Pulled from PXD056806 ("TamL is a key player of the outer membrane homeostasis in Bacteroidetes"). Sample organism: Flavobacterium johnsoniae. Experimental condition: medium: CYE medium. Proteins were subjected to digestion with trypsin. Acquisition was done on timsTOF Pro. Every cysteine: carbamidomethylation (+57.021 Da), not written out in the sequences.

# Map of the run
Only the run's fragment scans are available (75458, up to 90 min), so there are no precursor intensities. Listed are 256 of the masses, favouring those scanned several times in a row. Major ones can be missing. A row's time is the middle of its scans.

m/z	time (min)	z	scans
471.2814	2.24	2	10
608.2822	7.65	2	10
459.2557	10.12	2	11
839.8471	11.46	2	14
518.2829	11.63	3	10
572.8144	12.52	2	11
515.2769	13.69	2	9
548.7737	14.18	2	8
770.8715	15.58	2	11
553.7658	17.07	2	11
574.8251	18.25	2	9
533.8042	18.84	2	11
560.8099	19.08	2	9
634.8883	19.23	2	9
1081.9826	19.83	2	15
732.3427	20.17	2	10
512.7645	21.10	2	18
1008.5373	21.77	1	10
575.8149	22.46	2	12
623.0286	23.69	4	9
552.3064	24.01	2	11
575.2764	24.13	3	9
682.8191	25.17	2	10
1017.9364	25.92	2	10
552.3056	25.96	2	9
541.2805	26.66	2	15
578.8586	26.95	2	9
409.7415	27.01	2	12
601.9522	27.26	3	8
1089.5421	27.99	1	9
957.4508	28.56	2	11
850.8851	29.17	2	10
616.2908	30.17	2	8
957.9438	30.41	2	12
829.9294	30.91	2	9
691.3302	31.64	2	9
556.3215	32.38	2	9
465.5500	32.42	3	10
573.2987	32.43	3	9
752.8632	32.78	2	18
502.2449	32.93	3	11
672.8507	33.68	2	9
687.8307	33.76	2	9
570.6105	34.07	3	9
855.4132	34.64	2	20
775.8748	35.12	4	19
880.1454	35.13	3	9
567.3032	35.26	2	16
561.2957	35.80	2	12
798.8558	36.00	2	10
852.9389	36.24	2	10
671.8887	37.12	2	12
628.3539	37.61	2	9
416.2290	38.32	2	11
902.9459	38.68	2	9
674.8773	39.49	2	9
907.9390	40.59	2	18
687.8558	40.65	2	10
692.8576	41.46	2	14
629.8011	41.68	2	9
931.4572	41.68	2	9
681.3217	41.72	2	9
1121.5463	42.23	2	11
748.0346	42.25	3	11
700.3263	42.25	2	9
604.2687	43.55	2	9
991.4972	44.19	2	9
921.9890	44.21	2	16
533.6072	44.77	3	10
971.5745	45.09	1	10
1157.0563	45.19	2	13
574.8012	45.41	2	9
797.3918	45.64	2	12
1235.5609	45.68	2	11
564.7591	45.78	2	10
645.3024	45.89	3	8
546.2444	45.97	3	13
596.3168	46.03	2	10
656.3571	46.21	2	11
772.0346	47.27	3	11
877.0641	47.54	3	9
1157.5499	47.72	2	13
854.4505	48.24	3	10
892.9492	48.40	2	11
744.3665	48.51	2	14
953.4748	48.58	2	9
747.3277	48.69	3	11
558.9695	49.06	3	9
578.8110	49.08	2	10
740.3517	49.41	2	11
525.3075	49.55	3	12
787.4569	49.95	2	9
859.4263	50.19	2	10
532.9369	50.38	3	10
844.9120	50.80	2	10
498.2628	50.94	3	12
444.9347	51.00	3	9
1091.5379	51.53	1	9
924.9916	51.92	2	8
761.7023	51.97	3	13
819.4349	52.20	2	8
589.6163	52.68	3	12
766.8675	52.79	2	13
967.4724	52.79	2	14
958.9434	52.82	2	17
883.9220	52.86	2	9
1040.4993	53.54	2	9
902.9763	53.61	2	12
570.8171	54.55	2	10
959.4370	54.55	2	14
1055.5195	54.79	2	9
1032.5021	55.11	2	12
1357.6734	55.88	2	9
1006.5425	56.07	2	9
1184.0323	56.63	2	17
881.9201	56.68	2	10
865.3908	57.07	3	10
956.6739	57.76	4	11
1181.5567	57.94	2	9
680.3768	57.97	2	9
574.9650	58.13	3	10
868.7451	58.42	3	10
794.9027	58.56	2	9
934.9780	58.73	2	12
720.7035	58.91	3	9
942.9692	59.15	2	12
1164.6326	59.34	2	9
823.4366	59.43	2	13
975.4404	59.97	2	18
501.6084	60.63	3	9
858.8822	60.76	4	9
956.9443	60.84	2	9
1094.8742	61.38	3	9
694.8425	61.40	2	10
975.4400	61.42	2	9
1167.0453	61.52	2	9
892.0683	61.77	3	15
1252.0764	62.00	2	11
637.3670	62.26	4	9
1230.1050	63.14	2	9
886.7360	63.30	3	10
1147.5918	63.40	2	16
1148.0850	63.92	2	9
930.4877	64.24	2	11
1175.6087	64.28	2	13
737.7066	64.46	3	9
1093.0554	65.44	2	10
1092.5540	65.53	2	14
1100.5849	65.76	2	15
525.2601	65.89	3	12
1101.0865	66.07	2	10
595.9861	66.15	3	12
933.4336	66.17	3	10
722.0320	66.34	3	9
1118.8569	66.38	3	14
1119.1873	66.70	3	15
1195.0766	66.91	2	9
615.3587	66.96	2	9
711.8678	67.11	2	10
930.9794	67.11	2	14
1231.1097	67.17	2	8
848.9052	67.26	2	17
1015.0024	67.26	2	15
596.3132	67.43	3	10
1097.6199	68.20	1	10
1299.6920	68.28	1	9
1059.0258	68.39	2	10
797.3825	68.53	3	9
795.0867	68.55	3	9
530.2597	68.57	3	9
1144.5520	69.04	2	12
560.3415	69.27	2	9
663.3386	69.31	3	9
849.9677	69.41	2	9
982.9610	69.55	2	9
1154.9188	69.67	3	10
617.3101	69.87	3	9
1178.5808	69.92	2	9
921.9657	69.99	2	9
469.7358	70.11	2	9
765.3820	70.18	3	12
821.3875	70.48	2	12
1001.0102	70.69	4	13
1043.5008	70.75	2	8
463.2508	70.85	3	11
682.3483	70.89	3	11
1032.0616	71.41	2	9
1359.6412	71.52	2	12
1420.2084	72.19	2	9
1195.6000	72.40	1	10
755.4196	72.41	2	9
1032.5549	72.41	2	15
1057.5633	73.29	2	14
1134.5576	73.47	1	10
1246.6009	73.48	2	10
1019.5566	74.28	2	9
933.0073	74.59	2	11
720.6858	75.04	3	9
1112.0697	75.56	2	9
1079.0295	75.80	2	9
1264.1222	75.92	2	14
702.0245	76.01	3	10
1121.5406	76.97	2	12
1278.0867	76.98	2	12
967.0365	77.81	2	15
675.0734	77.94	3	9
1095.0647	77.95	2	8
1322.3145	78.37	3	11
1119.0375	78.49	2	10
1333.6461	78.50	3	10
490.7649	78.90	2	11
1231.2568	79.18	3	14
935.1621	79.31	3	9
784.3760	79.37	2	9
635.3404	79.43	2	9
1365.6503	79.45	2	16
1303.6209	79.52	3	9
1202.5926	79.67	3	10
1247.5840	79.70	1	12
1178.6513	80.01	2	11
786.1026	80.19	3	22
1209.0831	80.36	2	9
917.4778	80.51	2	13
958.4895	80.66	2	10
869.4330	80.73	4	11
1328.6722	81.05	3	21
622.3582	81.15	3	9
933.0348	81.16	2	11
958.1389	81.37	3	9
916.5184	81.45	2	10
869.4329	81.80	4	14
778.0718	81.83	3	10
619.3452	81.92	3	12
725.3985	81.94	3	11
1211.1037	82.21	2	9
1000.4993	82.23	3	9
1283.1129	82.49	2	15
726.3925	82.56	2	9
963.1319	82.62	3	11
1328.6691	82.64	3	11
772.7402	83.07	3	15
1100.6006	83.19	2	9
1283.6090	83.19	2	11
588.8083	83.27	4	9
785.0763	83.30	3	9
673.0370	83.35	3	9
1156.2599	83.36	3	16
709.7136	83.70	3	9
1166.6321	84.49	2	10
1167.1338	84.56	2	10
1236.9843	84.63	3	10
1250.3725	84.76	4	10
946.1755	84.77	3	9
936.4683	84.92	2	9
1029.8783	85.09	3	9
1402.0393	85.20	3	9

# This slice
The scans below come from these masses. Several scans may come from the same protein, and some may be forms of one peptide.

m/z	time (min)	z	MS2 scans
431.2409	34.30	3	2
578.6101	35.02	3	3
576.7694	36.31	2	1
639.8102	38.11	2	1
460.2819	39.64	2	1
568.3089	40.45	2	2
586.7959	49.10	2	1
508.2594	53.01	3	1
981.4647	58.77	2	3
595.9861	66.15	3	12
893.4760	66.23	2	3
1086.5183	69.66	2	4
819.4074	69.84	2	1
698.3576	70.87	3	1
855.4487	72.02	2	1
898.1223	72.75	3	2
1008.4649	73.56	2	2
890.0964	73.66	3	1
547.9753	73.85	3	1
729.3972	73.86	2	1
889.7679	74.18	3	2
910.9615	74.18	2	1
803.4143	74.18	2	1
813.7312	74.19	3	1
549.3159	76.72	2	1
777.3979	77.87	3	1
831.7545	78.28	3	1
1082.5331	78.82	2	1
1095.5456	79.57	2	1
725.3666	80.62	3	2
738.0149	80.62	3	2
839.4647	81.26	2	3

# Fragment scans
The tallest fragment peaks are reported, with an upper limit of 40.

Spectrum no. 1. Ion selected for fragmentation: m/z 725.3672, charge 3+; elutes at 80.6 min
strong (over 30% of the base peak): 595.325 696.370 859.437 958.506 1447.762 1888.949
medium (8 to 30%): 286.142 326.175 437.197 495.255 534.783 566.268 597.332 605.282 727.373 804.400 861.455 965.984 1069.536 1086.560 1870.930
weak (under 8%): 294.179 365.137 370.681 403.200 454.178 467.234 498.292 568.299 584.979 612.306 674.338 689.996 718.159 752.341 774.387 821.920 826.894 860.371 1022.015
Assignments: [(286.142, "b3+"), (294.179, "y2+"), (403.200, "int(TGMI)"), (534.783, "y9-H2O++"), (595.325, "y5+"), (696.370, "y6+"), (859.437, "y7+"), (958.506, "y8+"), (1069.536, "y9-NH3+"), (1086.560, "y9+"), (1870.930, "y16-H2O+"), (1888.949, "y16+")]
Best candidate: GVEPDLLSNYQVYTGMIFK
Est. probability: 90%
Could also be: n/a

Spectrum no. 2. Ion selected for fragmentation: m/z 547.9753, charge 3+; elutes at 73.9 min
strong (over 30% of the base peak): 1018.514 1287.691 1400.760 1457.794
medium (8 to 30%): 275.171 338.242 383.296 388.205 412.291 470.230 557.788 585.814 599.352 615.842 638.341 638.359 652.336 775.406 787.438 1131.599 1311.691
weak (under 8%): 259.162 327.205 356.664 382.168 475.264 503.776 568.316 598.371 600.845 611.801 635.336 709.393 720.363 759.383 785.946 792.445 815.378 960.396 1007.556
Assignments: [(275.171, "y2+"), (327.205, "int(GLGV)"), (388.205, "y6++"), (557.788, "y9-NH3++"), (615.842, "y10++"), (635.336, "y11-H2O++"), (638.359, "y5+"), (775.406, "y6+"), (785.946, "y14++"), (1018.514, "y8+"), (1131.599, "y9+"), (1287.691, "y11+"), (1400.760, "y12+"), (1457.794, "y13+")]
Best candidate: ALGLGVLGWHSYLQK
Est. probability: 99%
Could also be: n/a

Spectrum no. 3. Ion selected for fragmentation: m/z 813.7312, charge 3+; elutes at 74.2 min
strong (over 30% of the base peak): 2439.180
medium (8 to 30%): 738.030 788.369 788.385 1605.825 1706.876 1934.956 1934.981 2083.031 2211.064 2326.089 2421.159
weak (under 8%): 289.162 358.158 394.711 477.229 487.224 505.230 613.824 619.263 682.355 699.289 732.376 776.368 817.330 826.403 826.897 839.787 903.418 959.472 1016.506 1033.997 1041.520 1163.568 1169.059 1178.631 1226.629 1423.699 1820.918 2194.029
Assignments: [(289.162, "y2+"), (358.158, "b3+"), (487.224, "b4-H2O+"), (505.230, "b4+"), (613.824, "y11++"), (619.263, "b5+"), (682.355, "y12++"), (788.385, "y7+"), (817.330, "b7-NH3+"), (826.403, "b14++"), (826.897, "b14++ iso1"), (903.418, "y8+"), (959.472, "b17-NH3++"), (1016.506, "y9+"), (1041.520, "y18++"), (1163.568, "y20++"), (1226.629, "y11+"), (1423.699, "b12+"), (1605.825, "y14+"), (1706.876, "y15+"), (1820.918, "y16+"), (1934.956, "b17+"), (2194.029, "y19-NH3+"), (2211.064, "y19+"), (2326.089, "y20+"), (2439.180, "precursor+")]
Best candidate: IDEFNNTIEHPILDPSVTDNR
Est. probability: 99%
Could also be: n/a

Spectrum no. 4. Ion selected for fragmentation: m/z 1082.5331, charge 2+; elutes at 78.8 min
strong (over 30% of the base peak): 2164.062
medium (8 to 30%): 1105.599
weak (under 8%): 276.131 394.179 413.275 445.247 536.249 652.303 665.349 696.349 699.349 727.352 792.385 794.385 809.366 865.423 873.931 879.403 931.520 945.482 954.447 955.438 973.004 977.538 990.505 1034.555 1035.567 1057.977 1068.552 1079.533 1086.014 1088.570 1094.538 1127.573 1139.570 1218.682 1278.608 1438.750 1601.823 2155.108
Assignments: [(276.131, "b3+"), (665.349, "y5+"), (865.423, "y14-NH3++"), (873.931, "y14++"), (879.403, "b16++"), (990.505, "y8+"), (1127.573, "y9+"), (2164.062, "precursor+")]
Best candidate: GAFAAYLDIDHPDIEEFLK
Est. probability: 90%
Could also be: n/a

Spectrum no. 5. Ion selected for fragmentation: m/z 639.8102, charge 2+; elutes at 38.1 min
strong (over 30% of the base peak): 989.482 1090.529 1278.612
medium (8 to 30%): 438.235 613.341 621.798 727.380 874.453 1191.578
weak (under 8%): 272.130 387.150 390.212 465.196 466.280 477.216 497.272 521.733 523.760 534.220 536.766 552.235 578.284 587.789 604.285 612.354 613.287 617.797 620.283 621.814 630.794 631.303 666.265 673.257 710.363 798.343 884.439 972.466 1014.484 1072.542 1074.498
Assignments: [(387.150, "b4-H2O+"), (390.212, "int(NFK)"), (465.196, "int(TTDF)"), (466.280, "y3+"), (534.220, "b5-H2O+"), (536.766, "y8-H2O++"), (552.235, "b5+"), (587.789, "y9-NH3++"), (613.341, "y4+"), (630.794, "precursor-H2O++"), (631.303, "precursor-NH3++"), (666.265, "b6+"), (710.363, "y5-NH3+"), (727.380, "y5+"), (874.453, "y6+"), (972.466, "y7-NH3+"), (989.482, "y7+"), (1072.542, "y8-H2O+"), (1090.529, "y8+"), (1191.578, "y9+"), (1278.612, "precursor+")]
Best candidate: STTDFNFKYR
Est. probability: 99%
Could also be: n/a

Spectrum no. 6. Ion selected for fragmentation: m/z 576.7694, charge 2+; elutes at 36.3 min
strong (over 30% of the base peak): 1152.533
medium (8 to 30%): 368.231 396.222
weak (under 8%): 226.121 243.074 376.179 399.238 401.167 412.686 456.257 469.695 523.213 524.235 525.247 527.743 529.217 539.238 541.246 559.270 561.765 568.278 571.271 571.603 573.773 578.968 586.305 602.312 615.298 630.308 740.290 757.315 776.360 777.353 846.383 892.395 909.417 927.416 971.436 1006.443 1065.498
Assignments: [(226.121, "b3+"), (376.179, "y3+"), (396.222, "b5+"), (539.238, "y4+"), (740.290, "y6-NH3+"), (757.315, "y6+"), (777.353, "b8+"), (909.417, "y8-H2O+"), (927.416, "y8+"), (1065.498, "y10-H2O+"), (1152.533, "precursor+")]
Best candidate: S[Dehydrated]GVGISMYNDK
Est. probability: 70%
Could also be: n/a

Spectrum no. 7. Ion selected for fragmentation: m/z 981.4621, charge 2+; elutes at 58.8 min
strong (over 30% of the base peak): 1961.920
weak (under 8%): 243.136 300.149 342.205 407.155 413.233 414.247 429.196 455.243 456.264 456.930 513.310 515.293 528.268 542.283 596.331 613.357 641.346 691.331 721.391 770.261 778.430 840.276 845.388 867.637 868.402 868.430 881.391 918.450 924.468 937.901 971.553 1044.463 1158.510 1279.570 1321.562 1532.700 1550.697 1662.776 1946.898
Assignments: [(300.149, "b3+"), (413.233, "b4+"), (542.283, "b5+"), (641.346, "b6+"), (881.391, "y7+"), (918.450, "b8+"), (1044.463, "y8+"), (1158.510, "y9+"), (1321.562, "y10+"), (1662.776, "y13+")]
Best candidate: DLALEVYNYCSEETKK
Est. probability: 90%
Could also be: n/a

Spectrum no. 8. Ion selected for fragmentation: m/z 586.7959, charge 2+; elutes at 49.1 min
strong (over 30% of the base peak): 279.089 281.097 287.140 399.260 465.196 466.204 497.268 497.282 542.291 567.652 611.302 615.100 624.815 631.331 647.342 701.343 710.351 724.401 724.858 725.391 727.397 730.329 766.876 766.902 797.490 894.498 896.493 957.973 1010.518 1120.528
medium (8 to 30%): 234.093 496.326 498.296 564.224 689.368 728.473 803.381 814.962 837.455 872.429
Assignments: [(611.302, "y5+"), (724.401, "y6+"), (894.498, "y8+")]
Best candidate: YDAVIDVYSK
Est. probability: 90%
Could also be: n/a

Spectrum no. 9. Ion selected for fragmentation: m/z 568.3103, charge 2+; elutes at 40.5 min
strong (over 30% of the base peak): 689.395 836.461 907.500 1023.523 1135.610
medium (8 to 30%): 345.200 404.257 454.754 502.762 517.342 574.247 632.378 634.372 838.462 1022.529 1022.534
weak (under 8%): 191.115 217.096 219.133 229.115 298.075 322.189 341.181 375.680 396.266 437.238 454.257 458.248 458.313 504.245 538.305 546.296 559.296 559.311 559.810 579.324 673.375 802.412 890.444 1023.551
Assignments: [(229.115, "b2+"), (345.200, "y6++"), (404.257, "y3+"), (454.257, "y8++"), (502.762, "y9-H2O++"), (504.245, "b5+"), (517.342, "y4+"), (559.296, "precursor-H2O++"), (632.378, "y5+"), (689.395, "y6+"), (836.461, "y7+"), (907.500, "y8+"), (1022.529, "y9+"), (1135.610, "precursor+")]
Best candidate: IDAFGDITKR
Est. probability: 99%
Could also be: n/a

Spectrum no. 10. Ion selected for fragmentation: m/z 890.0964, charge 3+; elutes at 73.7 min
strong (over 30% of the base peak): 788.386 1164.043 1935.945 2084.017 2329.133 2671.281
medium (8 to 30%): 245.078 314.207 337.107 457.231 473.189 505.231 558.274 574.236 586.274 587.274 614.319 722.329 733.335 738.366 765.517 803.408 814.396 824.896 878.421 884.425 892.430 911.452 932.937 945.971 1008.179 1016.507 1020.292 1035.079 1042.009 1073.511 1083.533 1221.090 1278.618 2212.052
Compared with scan 3, the neutral mass is about 229.10 Da heavier. Shared peaks include that scan's y7+ and y9+. Shifted by that mass: scan 3's y15+ to 1935.945 (y17+ here).
Assignments: [(245.078, "int(DE)"), (314.207, "a3+"), (457.231, "b4+"), (473.189, "int(DIDE)"), (505.231, "y4+"), (558.274, "a5+"), (586.274, "b5+"), (587.274, "y5-NH3+"), (733.335, "b6+"), (738.366, "y13-NH3++"), (788.386, "y7+"), (803.408, "y14++"), (884.425, "precursor-NH3+++"), (911.452, "y16++"), (1016.507, "y9+"), (1042.009, "y18++"), (1073.511, "b19-H2O++"), (1164.043, "y20++"), (1935.945, "y17+"), (2212.052, "y19+")]
Best candidate: IDIDEFNN[Deamidated]TIEHPILDPSVTDNR
Est. probability: 80%
Could also be: n/a

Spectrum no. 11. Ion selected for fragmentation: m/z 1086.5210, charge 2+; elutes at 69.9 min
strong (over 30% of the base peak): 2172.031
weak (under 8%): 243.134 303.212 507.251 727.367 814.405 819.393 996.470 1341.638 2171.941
Assignments: [(243.134, "b2+"), (303.212, "y2+"), (727.367, "y11++"), (814.405, "b7-H2O+"), (819.393, "y13++"), (996.470, "y8-H2O+"), (2172.031, "precursor+")]
Best candidate: IEYEPSIYYQYFASDKR
Est. probability: 90%
Could also be: n/a

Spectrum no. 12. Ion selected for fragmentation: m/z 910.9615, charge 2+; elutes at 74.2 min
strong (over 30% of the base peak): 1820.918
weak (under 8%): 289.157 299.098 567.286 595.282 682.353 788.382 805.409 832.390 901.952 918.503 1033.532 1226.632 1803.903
Against scan 3, this peptide measures about 618.26 Da lighter. Recurring here: scan 3's y2+, y7+, y11+ and y12++.
Assignments: [(289.157, "y2+"), (567.286, "a5+"), (595.282, "b5+"), (682.353, "y12++"), (788.382, "y7+"), (805.409, "b7+"), (901.952, "precursor-H2O++"), (918.503, "b8+"), (1033.532, "b9+"), (1226.632, "y11+"), (1820.918, "precursor+")]
Best candidate: NTIEHPILDPSVTDNR
Est. probability: 90%
Could also be: n/a

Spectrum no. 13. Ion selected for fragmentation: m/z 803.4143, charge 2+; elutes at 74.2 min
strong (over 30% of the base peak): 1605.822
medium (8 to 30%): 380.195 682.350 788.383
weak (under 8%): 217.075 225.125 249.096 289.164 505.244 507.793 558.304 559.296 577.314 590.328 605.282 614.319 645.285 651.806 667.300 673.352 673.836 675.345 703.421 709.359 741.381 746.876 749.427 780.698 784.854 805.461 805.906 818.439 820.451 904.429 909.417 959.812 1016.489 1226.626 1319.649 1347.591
Relative to scan 12, this peptide measures about 215.09 Da lighter. Shared peaks include scan 12's y2+, y7+, y11+ and y12++. Moved by the same mass: that scan's b5+ to 380.195 (b3+ here), b7+ to 590.328 (b5+ here), b8+ to 703.421 (b6+ here), b9+ to 818.439 (b7+ here).
Assignments: [(225.125, "b2-H2O+"), (289.164, "y2+"), (380.195, "b3+"), (505.244, "y4+"), (590.328, "b5+"), (673.352, "y12-H2O++"), (673.836, "y12-NH3++"), (682.350, "y12++"), (703.421, "b6+"), (746.876, "y13++"), (788.383, "y7+"), (818.439, "b7+"), (1016.489, "y9+"), (1226.626, "y11+"), (1605.822, "precursor+")]
Best candidate: IEHPILDPSVTDNR
Est. probability: 99%
Could also be: n/a

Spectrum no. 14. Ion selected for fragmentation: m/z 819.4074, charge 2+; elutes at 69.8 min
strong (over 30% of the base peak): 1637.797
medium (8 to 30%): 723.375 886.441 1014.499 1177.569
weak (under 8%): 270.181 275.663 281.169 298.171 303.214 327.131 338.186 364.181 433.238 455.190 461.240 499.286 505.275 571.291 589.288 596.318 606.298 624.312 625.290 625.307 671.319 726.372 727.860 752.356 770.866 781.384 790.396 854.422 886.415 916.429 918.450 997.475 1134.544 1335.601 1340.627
Assignments: [(270.181, "a3+"), (298.171, "b3+"), (303.214, "y2+"), (455.190, "int(YYQ)"), (461.240, "b4+"), (505.275, "y4+"), (589.288, "y9++"), (606.298, "b5-H2O+"), (624.312, "b5+"), (723.375, "y6+"), (752.356, "b6+"), (770.866, "y12++"), (886.441, "y7+"), (997.475, "y8-NH3+"), (1014.499, "y8+"), (1177.569, "y9+"), (1335.601, "b11+"), (1340.627, "y10+"), (1637.797, "precursor+")]
Best candidate: PSIYYQYFASDKR
Est. probability: 99%
Could also be: n/a

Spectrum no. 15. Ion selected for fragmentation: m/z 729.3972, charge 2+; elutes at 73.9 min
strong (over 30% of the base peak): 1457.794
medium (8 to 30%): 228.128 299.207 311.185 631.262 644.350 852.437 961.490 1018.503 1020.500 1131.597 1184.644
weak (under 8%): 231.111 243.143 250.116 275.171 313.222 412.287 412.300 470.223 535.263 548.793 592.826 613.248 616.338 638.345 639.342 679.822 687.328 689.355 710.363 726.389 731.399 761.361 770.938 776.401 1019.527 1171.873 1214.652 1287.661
Compared with scan 2, the neutral mass is about 184.12 Da lighter. Recurring here: scan 2's y2+, y5+, y8+ and y9+.
Assignments: [(275.171, "y2+"), (638.345, "y5+"), (644.350, "y11++"), (961.490, "y7+"), (1018.503, "y8+"), (1131.597, "y9+"), (1287.661, "y11+"), (1457.794, "precursor+")]
Best candidate: GLGVLGWHSYLQK
Est. probability: 99%
Could also be: n/a

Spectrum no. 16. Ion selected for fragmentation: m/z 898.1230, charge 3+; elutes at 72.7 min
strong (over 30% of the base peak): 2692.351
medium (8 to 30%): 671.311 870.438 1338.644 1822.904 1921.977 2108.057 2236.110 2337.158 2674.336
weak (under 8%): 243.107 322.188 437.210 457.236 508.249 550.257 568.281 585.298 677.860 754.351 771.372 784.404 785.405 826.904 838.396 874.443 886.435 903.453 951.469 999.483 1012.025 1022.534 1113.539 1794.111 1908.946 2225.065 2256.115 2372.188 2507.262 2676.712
Assignments: [(243.107, "b3+"), (322.188, "y2+"), (437.210, "y3+"), (457.236, "b5+"), (508.249, "y4+"), (568.281, "b6-NH3+"), (585.298, "b6+"), (671.311, "y5+"), (677.860, "b13++"), (754.351, "b7-NH3+"), (771.372, "b7+"), (784.404, "y6+"), (826.904, "y14++"), (870.438, "b8+"), (874.443, "y15-H2O++"), (903.453, "y16-NH3++"), (999.483, "y8+"), (1022.534, "b10-H2O+"), (1113.539, "y9+"), (1338.644, "y11+"), (1822.904, "y16+"), (1908.946, "b18+"), (1921.977, "y17+"), (2108.057, "y18+"), (2236.110, "y19+"), (2256.115, "b21+"), (2337.158, "y20+"), (2507.262, "y22+"), (2692.351, "precursor+")]
Best candidate: ANGLTQWVGIKDAPQNQSLYADFR
Est. probability: 99%
Could also be: n/a

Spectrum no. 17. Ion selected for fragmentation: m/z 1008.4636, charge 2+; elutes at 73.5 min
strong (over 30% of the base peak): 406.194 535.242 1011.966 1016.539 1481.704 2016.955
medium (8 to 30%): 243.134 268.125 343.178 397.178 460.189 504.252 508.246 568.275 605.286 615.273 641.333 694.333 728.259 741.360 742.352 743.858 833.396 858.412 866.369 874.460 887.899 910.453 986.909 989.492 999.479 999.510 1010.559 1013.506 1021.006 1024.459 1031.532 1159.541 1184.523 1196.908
Assignments: [(243.134, "b2+"), (406.194, "b3+"), (535.242, "b4+"), (568.275, "int(IYYQ)"), (741.360, "y12++"), (858.412, "y7+"), (999.479, "precursor-H2O++"), (1184.523, "y9+"), (1481.704, "y12+")]
Best candidate: IEYEPSIYYQYFASDK
Est. probability: 90%
Could also be: n/a

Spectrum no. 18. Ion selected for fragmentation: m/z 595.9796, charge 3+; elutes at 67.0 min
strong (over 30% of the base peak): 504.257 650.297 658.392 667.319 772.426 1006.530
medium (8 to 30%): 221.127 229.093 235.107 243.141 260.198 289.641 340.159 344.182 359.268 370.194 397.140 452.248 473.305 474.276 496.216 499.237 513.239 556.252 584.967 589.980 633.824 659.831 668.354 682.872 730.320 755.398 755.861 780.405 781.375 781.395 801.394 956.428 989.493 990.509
Assignments: [(229.093, "int(NN)"), (235.107, "int(SF)"), (243.141, "b2+"), (260.198, "y2+"), (340.159, "b3-NH3+"), (359.268, "y3+"), (473.305, "y4+"), (499.237, "b8-NH3++"), (504.257, "b4+"), (589.980, "precursor-H2O+++"), (650.297, "b5-NH3+"), (658.392, "y6+"), (667.319, "b5+"), (755.398, "y7-NH3+"), (772.426, "y7+"), (780.405, "b6+"), (989.493, "y9-NH3+"), (1006.530, "y9+")]
Best candidate: NKNFYISFNANNVLK
Est. probability: 50%
Could also be: NKNFYLSFNANNVLK (prob. 50%)
These differ only by I and L, which have the same mass.

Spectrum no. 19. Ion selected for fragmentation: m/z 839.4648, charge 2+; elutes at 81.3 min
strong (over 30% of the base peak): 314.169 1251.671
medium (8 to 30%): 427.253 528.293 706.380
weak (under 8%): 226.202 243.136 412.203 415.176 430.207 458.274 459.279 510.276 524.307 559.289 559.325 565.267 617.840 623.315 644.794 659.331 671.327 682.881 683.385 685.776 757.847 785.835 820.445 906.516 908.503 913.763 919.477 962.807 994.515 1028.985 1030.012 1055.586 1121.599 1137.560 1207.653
Assignments: [(314.169, "b3+"), (427.253, "b4+"), (458.274, "y4+"), (524.307, "b5+"), (559.325, "y5+"), (682.881, "y12++"), (706.380, "y6+"), (906.516, "y8+"), (1251.671, "y11+")]
Best candidate: ALEIPTFSIFTPSVR
Est. probability: 99%
Could also be: n/a

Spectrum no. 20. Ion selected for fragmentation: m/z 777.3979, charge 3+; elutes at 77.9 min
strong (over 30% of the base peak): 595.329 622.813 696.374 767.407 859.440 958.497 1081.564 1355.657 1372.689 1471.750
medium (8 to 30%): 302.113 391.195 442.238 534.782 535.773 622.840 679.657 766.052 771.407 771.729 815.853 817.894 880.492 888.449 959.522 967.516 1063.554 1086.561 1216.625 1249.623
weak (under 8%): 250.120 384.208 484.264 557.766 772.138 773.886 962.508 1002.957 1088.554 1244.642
Against scan 1, the neutral mass is about 156.09 Da heavier. Recurring here: that scan's y5+, y6+, y7+, y8+ and y9+. Shifted by that mass: scan 1's b3+ to 442.238 (b4+ here).
Assignments: [(384.208, "b7++"), (391.195, "int(YQV)"), (442.238, "b4+"), (484.264, "b9++"), (534.782, "y9-H2O++"), (595.329, "y5+"), (622.813, "b11++"), (696.374, "y6+"), (767.407, "b7+"), (771.407, "precursor-H2O+++"), (771.729, "precursor-NH3+++"), (773.886, "y13-NH3++"), (859.440, "y7+"), (880.492, "b8+"), (888.449, "b16-NH3++"), (958.497, "y8+"), (967.516, "b9+"), (1063.554, "b10-H2O+"), (1081.564, "b10+"), (1086.561, "y9+"), (1216.625, "a11+"), (1244.642, "b11+"), (1249.623, "y10+"), (1355.657, "b12-NH3+"), (1372.689, "b12+"), (1471.750, "b13+")]
Best candidate: RGVEPDLLSNYQVYTGMIFK
Est. probability: 99%
Could also be: n/a

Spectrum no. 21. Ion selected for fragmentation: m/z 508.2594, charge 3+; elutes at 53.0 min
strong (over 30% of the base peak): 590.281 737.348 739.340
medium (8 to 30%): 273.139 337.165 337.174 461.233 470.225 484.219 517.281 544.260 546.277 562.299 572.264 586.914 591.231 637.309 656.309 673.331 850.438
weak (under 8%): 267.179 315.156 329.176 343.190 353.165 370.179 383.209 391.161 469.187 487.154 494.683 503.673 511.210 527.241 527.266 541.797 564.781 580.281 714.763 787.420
Assignments: [(273.139, "b4++"), (329.176, "y3-H2O+"), (337.165, "b5++"), (391.161, "int(FEN)"), (461.233, "y4+"), (527.266, "b4-H2O+"), (572.264, "y5-H2O+"), (580.281, "b9-NH3++"), (590.281, "y5+"), (656.309, "b5-NH3+"), (673.331, "b5+"), (737.348, "y6+"), (850.438, "y7+")]
Best candidate: KETWQIFENEAK
Est. probability: 90%
Could also be: n/a

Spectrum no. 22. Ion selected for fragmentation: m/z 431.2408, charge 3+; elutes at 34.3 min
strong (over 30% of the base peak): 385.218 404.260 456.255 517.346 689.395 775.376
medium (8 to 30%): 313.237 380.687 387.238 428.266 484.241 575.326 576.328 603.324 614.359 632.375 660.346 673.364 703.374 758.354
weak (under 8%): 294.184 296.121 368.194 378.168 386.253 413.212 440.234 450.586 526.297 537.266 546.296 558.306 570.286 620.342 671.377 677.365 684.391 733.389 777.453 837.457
Compared with scan 9, the neutral mass is about 156.09 Da heavier. Recurring here: that scan's y3+, y4+, y5+ and y6+. Moved by the same mass: that scan's b2+ to 385.218 (b3+ here), b5+ to 660.346 (b6+ here).
Assignments: [(368.194, "b3-NH3+"), (385.218, "b3+"), (386.253, "y3-H2O+"), (387.238, "y3-NH3+"), (404.260, "y3+"), (456.255, "b4+"), (517.346, "y4+"), (575.326, "a5+"), (603.324, "b5+"), (614.359, "y5-H2O+"), (632.375, "y5+"), (660.346, "b6+"), (671.377, "y6-H2O+"), (689.395, "y6+"), (758.354, "b7-NH3+"), (775.376, "b7+")]
Best candidate: RIDAFGDITKR
Est. probability: 99%
Could also be: n/a

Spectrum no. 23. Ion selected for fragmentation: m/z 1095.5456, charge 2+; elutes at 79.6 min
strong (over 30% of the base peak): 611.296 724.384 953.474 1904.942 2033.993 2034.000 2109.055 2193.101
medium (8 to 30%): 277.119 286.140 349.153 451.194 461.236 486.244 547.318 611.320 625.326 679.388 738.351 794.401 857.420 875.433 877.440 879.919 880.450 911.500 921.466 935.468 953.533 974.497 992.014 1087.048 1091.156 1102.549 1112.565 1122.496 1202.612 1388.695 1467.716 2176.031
Compared with scan 1, the neutral mass is about 16.00 Da heavier. Shared peaks include scan 1's b3+. Shifted by that mass: scan 1's y5+ to 611.320, y7+ to 875.433, y8+ to 974.497, y9+ to 1102.549, y16+ to 1904.942.
Assignments: [(286.140, "b3+"), (547.318, "y5-CH4SO+"), (611.296, "b6+"), (611.320, "y5+"), (724.384, "b7+"), (857.420, "y7-H2O+"), (875.433, "y7+"), (974.497, "y8+"), (1087.048, "precursor-NH3++"), (1102.549, "y9+"), (1904.942, "y16+"), (2033.993, "y17+")]
Best candidate: GVEPDLLSNYQVYTGM[Oxidation]IFK
Est. probability: 90%
Could also be: n/a

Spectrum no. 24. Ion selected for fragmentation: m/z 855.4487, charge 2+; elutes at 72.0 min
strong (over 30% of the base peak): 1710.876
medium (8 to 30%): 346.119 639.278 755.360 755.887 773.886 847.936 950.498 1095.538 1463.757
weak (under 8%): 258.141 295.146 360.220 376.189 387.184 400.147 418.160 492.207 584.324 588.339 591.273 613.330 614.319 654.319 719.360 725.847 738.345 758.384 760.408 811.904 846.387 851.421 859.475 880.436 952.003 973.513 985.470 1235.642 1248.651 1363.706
Assignments: [(258.141, "y2-H2O+"), (492.207, "int(FTNE)"), (591.273, "b5+"), (613.330, "y5+"), (738.345, "b6+"), (760.408, "y6+"), (773.886, "b13-NH3++"), (851.421, "b7+"), (859.475, "y7+"), (950.498, "b8+"), (1248.651, "y10+"), (1463.757, "y12+")]
Best candidate: VFTNEFLVFHTVEK
Est. probability: 99%
Could also be: n/a

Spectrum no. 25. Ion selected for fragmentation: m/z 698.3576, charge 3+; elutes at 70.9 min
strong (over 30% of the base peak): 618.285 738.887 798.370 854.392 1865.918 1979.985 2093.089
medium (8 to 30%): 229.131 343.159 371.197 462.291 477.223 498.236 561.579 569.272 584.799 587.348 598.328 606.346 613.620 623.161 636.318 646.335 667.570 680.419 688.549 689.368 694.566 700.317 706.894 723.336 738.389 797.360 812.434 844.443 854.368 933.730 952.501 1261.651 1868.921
Assignments: [(343.159, "b3+"), (477.223, "y9++"), (498.236, "y4+"), (569.272, "y5+"), (618.285, "b5+"), (636.318, "y6-CH4SO+"), (700.317, "y6+"), (738.389, "y14++"), (797.360, "y7+"), (854.392, "y8+"), (1865.918, "y17+"), (1979.985, "y18+")]
Best candidate: LNDQFPKPLSVGPMAGFM[Oxidation]K
Est. probability: 99%
Could also be: n/a

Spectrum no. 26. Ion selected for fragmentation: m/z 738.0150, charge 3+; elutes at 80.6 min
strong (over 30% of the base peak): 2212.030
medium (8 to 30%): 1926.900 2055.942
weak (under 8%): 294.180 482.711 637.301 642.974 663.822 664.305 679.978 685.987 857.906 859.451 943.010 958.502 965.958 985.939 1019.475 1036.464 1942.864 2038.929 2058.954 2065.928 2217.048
Assignments: [(294.180, "y2+"), (642.974, "y16+++"), (685.987, "y17+++"), (859.451, "y7+"), (958.502, "y8+"), (1019.475, "y17-H2O++"), (1926.900, "y16+"), (2038.929, "y17-NH3+"), (2055.942, "y17+"), (2065.928, "b18+"), (2212.030, "precursor+")]
Best candidate: GVEPDLLSNYQVYTGMIFK + a calcium ion in place of two protons (+37.947 Da) (site open)
Est. probability: 40%
Could also be: n/a

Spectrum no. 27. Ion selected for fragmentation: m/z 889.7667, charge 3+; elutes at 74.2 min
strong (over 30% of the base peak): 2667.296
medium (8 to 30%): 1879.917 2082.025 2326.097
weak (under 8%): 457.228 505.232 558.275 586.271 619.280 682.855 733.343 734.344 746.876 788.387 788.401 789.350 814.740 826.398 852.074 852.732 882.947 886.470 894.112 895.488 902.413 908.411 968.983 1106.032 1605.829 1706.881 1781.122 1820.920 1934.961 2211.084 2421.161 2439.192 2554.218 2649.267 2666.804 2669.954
Against scan 3, this peptide measures about 228.11 Da heavier. Recurring here: scan 3's y7+, y14+, y15+, y16+, y19+ and y20+. Shifted by that mass: scan 3's b3+ to 586.271 (b5+ here), b4+ to 733.343 (b6+ here).
Assignments: [(457.228, "b4+"), (505.232, "y4+"), (558.275, "a5+"), (586.271, "b5+"), (733.343, "b6+"), (746.876, "y13++"), (788.387, "y7+"), (826.398, "b14++"), (852.074, "y22+++"), (882.947, "b15++"), (1106.032, "y19++"), (1605.829, "y14+"), (1706.881, "y15+"), (1820.920, "y16+"), (1879.917, "b16+"), (1934.961, "y17+"), (2082.025, "y18+"), (2211.084, "y19+"), (2326.097, "y20+"), (2421.161, "y21-H2O+"), (2439.192, "y21+"), (2554.218, "y22+"), (2667.296, "precursor+")]
Best candidate: IDIDEFNNTIEHPILDPSVTDNR
Est. probability: 99%
Could also be: n/a

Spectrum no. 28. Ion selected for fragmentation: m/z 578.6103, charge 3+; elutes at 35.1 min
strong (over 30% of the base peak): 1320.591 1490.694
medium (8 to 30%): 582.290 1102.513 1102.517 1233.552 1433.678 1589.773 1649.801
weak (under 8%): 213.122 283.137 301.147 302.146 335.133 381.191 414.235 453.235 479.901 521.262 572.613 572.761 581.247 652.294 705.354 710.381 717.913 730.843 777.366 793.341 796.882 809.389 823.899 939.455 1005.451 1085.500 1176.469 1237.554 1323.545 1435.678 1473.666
Assignments: [(283.137, "b4-H2O+"), (301.147, "b4+"), (335.133, "int(NGY)"), (414.235, "b5+"), (572.613, "precursor-H2O+++"), (582.290, "y5+"), (652.294, "y11-NH3++"), (710.381, "y6+"), (777.366, "b8-H2O+"), (823.899, "y15++"), (939.455, "y8+"), (1085.500, "y9-NH3+"), (1102.517, "y9+"), (1233.552, "y10+"), (1320.591, "y11+"), (1433.678, "y12+"), (1473.666, "y13-NH3+"), (1490.694, "y13+"), (1589.773, "y14+")]
Best candidate: SGVGISMYNDKNGYTK
Est. probability: 99%
Could also be: n/a

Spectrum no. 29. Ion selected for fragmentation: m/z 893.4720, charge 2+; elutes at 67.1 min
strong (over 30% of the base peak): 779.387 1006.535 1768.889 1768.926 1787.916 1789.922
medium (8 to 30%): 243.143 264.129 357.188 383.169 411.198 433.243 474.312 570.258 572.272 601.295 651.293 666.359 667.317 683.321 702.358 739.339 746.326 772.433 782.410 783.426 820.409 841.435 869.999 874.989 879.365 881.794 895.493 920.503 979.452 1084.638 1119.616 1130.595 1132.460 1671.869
Assignments: [(243.143, "b2+"), (357.188, "b3+"), (667.317, "b5+"), (772.433, "y7+"), (820.409, "b14++"), (1006.535, "y9+"), (1119.616, "y10+"), (1671.869, "y14+")]
Best candidate: NKNFYISFNANNVLK
Est. probability: 50%
Could also be: NKNFYLSFNANNVLK (prob. 50%)
These differ only by I and L, which have the same mass.

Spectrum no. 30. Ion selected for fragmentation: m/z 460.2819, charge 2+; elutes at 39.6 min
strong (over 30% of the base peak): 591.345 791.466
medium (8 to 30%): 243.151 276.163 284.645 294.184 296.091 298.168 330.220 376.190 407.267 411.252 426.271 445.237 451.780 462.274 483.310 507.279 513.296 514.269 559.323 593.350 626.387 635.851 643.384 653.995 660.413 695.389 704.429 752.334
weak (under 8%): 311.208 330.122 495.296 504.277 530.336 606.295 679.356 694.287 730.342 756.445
Assignments: [(294.184, "y2+"), (311.208, "b3-H2O+"), (407.267, "y3+"), (426.271, "b4+"), (451.780, "precursor-NH3++"), (495.296, "b5-H2O+"), (513.296, "b5+"), (591.345, "y5+"), (626.387, "b6+"), (704.429, "y6+"), (791.466, "y7+")]
Best candidate: KSIPSLFK
Est. probability: 99%
Could also be: n/a

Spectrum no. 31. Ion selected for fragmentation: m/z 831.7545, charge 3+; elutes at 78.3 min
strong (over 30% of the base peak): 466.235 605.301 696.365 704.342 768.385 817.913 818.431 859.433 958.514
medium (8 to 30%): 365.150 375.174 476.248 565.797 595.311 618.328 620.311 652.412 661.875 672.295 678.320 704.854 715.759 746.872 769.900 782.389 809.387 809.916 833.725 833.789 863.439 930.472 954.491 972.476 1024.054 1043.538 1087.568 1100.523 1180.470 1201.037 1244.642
Compared with scan 20, the neutral mass is about 163.07 Da heavier. The peaks in common include scan 20's y6+, y7+ and y8+. Shifted by that mass, divided by the ion's charge: that scan's b4+ to 605.301 (b5+ here), b7+ to 930.472 (b8+ here), b8+ to 1043.538 (b9+ here), b9++ to 565.797 (b10++ here), b10+ to 1244.642 (b11+ here).
Assignments: [(565.797, "b10++"), (605.301, "b5+"), (696.365, "y6+"), (704.342, "b12++"), (768.385, "b13++"), (782.389, "y13++"), (809.387, "b14-NH3++"), (817.913, "b14++"), (859.433, "y7+"), (930.472, "b8+"), (958.514, "y8+"), (1043.538, "b9+"), (1100.523, "b19++"), (1244.642, "b11+")]
Best candidate: YRGVEPDLLSNYQVYTGMIFK
Est. probability: 99%
Could also be: n/a

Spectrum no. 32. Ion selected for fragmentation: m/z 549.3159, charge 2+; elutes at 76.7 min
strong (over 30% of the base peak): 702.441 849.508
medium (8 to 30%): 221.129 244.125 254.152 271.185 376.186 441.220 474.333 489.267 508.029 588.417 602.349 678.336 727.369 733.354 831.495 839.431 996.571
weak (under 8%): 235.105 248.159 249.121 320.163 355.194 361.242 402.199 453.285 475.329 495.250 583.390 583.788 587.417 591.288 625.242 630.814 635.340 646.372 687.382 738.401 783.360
Assignments: [(221.129, "a2+"), (248.159, "y2+"), (249.121, "b2+"), (361.242, "y3+"), (376.186, "int(FDI)"), (474.333, "y4+"), (489.267, "int(FDII)"), (587.417, "y5+"), (702.441, "y6+"), (831.495, "y7-H2O+"), (849.508, "y7+"), (996.571, "y8+")]
Best candidate: TFFDIIITK
Est. probability: 99%
Could also be: n/a

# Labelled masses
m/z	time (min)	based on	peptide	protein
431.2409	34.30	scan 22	RIDAFGDITKR	Nitrilase/cyanide hydratase and apolipoprotein N-acyltransferase (A5FEE2)
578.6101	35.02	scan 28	SGVGISMYNDKNGYTK	Type IX secretion system membrane protein, PorP/SprF family (A0A1M5RI41)
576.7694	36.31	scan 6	S[Dehydrated]GVGISMYNDK (uncertain)	Type IX secretion system membrane protein, PorP/SprF family (A0A1M5RI41), if the peptide is right
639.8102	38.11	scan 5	STTDFNFKYR	Type IX secretion system membrane protein, PorP/SprF family (A0A1M5RI41)
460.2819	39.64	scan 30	KSIPSLFK	Heptosyltransferase-2 (A0A1M5P7M6)
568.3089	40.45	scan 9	IDAFGDITKR	Nitrilase/cyanide hydratase and apolipoprotein N-acyltransferase (A5FEE2)
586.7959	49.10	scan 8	YDAVIDVYSK	Heptosyltransferase-2 (A0A1M5P7M6)
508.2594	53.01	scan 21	KETWQIFENEAK	Heptosyltransferase-2 (A0A1M5P7M6)
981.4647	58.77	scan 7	DLALEVYNYCSEETKK	Heptosyltransferase-2 (A0A1M5P7M6)
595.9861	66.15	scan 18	NKNFYISFNANNVLK (I or L uncertain)	Type IX secretion system membrane protein, PorP/SprF family (A0A1M5RI41)
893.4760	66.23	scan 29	NKNFYISFNANNVLK (I or L uncertain)	Type IX secretion system membrane protein, PorP/SprF family (A0A1M5RI41)
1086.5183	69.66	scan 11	IEYEPSIYYQYFASDKR	Type IX secretion system membrane protein, PorP/SprF family (A0A1M5RI41)
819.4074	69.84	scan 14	PSIYYQYFASDKR	Type IX secretion system membrane protein, PorP/SprF family (A0A1M5RI41)
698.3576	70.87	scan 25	LNDQFPKPLSVGPMAGFM[Oxidation]K	Type IX secretion system membrane protein, PorP/SprF family (A0A1M5RI41)
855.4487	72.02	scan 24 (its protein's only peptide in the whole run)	VFTNEFLVFHTVEK	Uncharacterized protein (A5FDW7) (rests on one peptide)
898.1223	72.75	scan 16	ANGLTQWVGIKDAPQNQSLYADFR	Type IX secretion system membrane protein, PorP/SprF family (A0A1M5RI41)
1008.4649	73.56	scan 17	IEYEPSIYYQYFASDK	Type IX secretion system membrane protein, PorP/SprF family (A0A1M5RI41)
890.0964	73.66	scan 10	IDIDEFNN[Deamidated]TIEHPILDPSVTDNR (uncertain)	Type IX secretion system membrane protein, PorP/SprF family (A0A1M5RI41), if the peptide is right
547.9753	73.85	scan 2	ALGLGVLGWHSYLQK	Ribonucleoside-diphosphate reductase, alpha chain (A5FCJ4)
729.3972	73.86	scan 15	GLGVLGWHSYLQK	Ribonucleoside-diphosphate reductase, alpha chain (A5FCJ4)
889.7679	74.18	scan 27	IDIDEFNNTIEHPILDPSVTDNR	Type IX secretion system membrane protein, PorP/SprF family (A0A1M5RI41)
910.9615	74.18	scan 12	NTIEHPILDPSVTDNR	Type IX secretion system membrane protein, PorP/SprF family (A0A1M5RI41)
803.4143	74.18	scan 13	IEHPILDPSVTDNR	Type IX secretion system membrane protein, PorP/SprF family (A0A1M5RI41)
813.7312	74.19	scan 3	IDEFNNTIEHPILDPSVTDNR	Type IX secretion system membrane protein, PorP/SprF family (A0A1M5RI41)
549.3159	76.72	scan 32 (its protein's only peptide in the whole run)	TFFDIIITK	N-acetyltransferase domain-containing protein (A0A1M5IS89) (rests on one peptide)
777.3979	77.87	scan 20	RGVEPDLLSNYQVYTGMIFK	Type IX secretion system membrane protein, PorP/SprF family (A0A1M5RI41)
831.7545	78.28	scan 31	YRGVEPDLLSNYQVYTGMIFK	Type IX secretion system membrane protein, PorP/SprF family (A0A1M5RI41)
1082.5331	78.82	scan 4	GAFAAYLDIDHPDIEEFLK	Ribonucleoside-diphosphate reductase, alpha chain (A5FCJ4)
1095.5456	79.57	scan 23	GVEPDLLSNYQVYTGM[Oxidation]IFK	Type IX secretion system membrane protein, PorP/SprF family (A0A1M5RI41)
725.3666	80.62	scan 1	GVEPDLLSNYQVYTGMIFK	Type IX secretion system membrane protein, PorP/SprF family (A0A1M5RI41)
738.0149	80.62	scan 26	GVEPDLLSNYQVYTGMIFK plus a calcium ion in place of two protons (+37.947 Da), site not determined (only a guess)	Type IX secretion system membrane protein, PorP/SprF family (A0A1M5RI41), if the peptide is right
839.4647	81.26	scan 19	ALEIPTFSIFTPSVR	Heptosyltransferase-2 (A0A1M5P7M6)

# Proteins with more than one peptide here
- Scans 1, 3, 5, 11, 12, 13, 14, 16, 17, 18, 20, 23, 25, 27, 28, 29 and 31: 15 peptides of Type IX secretion system membrane protein, PorP/SprF family (SAMN05444388_108157, A0A1M5RI41). These scans cover residues 80-103, 108-123, 158-180, 195-209, 215-235, 242-268 and 286-304 of its 352 residues. Scans 6, 10 and 26 may belong here too.
- Scans 2, 4 and 15: 3 peptides of Ribonucleoside-diphosphate reductase, alpha chain (Fjoh_4065, A5FCJ4). These scans cover residues 170-188 and 336-350 of its 565 residues.
- Scans 7, 8, 19, 21 and 30: 5 peptides of Heptosyltransferase-2 (SAMN05444388_105265, A0A1M5P7M6). These scans cover residues 63-70, 80-89, 225-240 and 277-303 of its 354 residues.
- Scans 9 and 22: 2 peptides of Nitrilase/cyanide hydratase and apolipoprotein N-acyltransferase (Fjoh_3416, A5FEE2). These scans cover residues 282-292 of its 296 residues.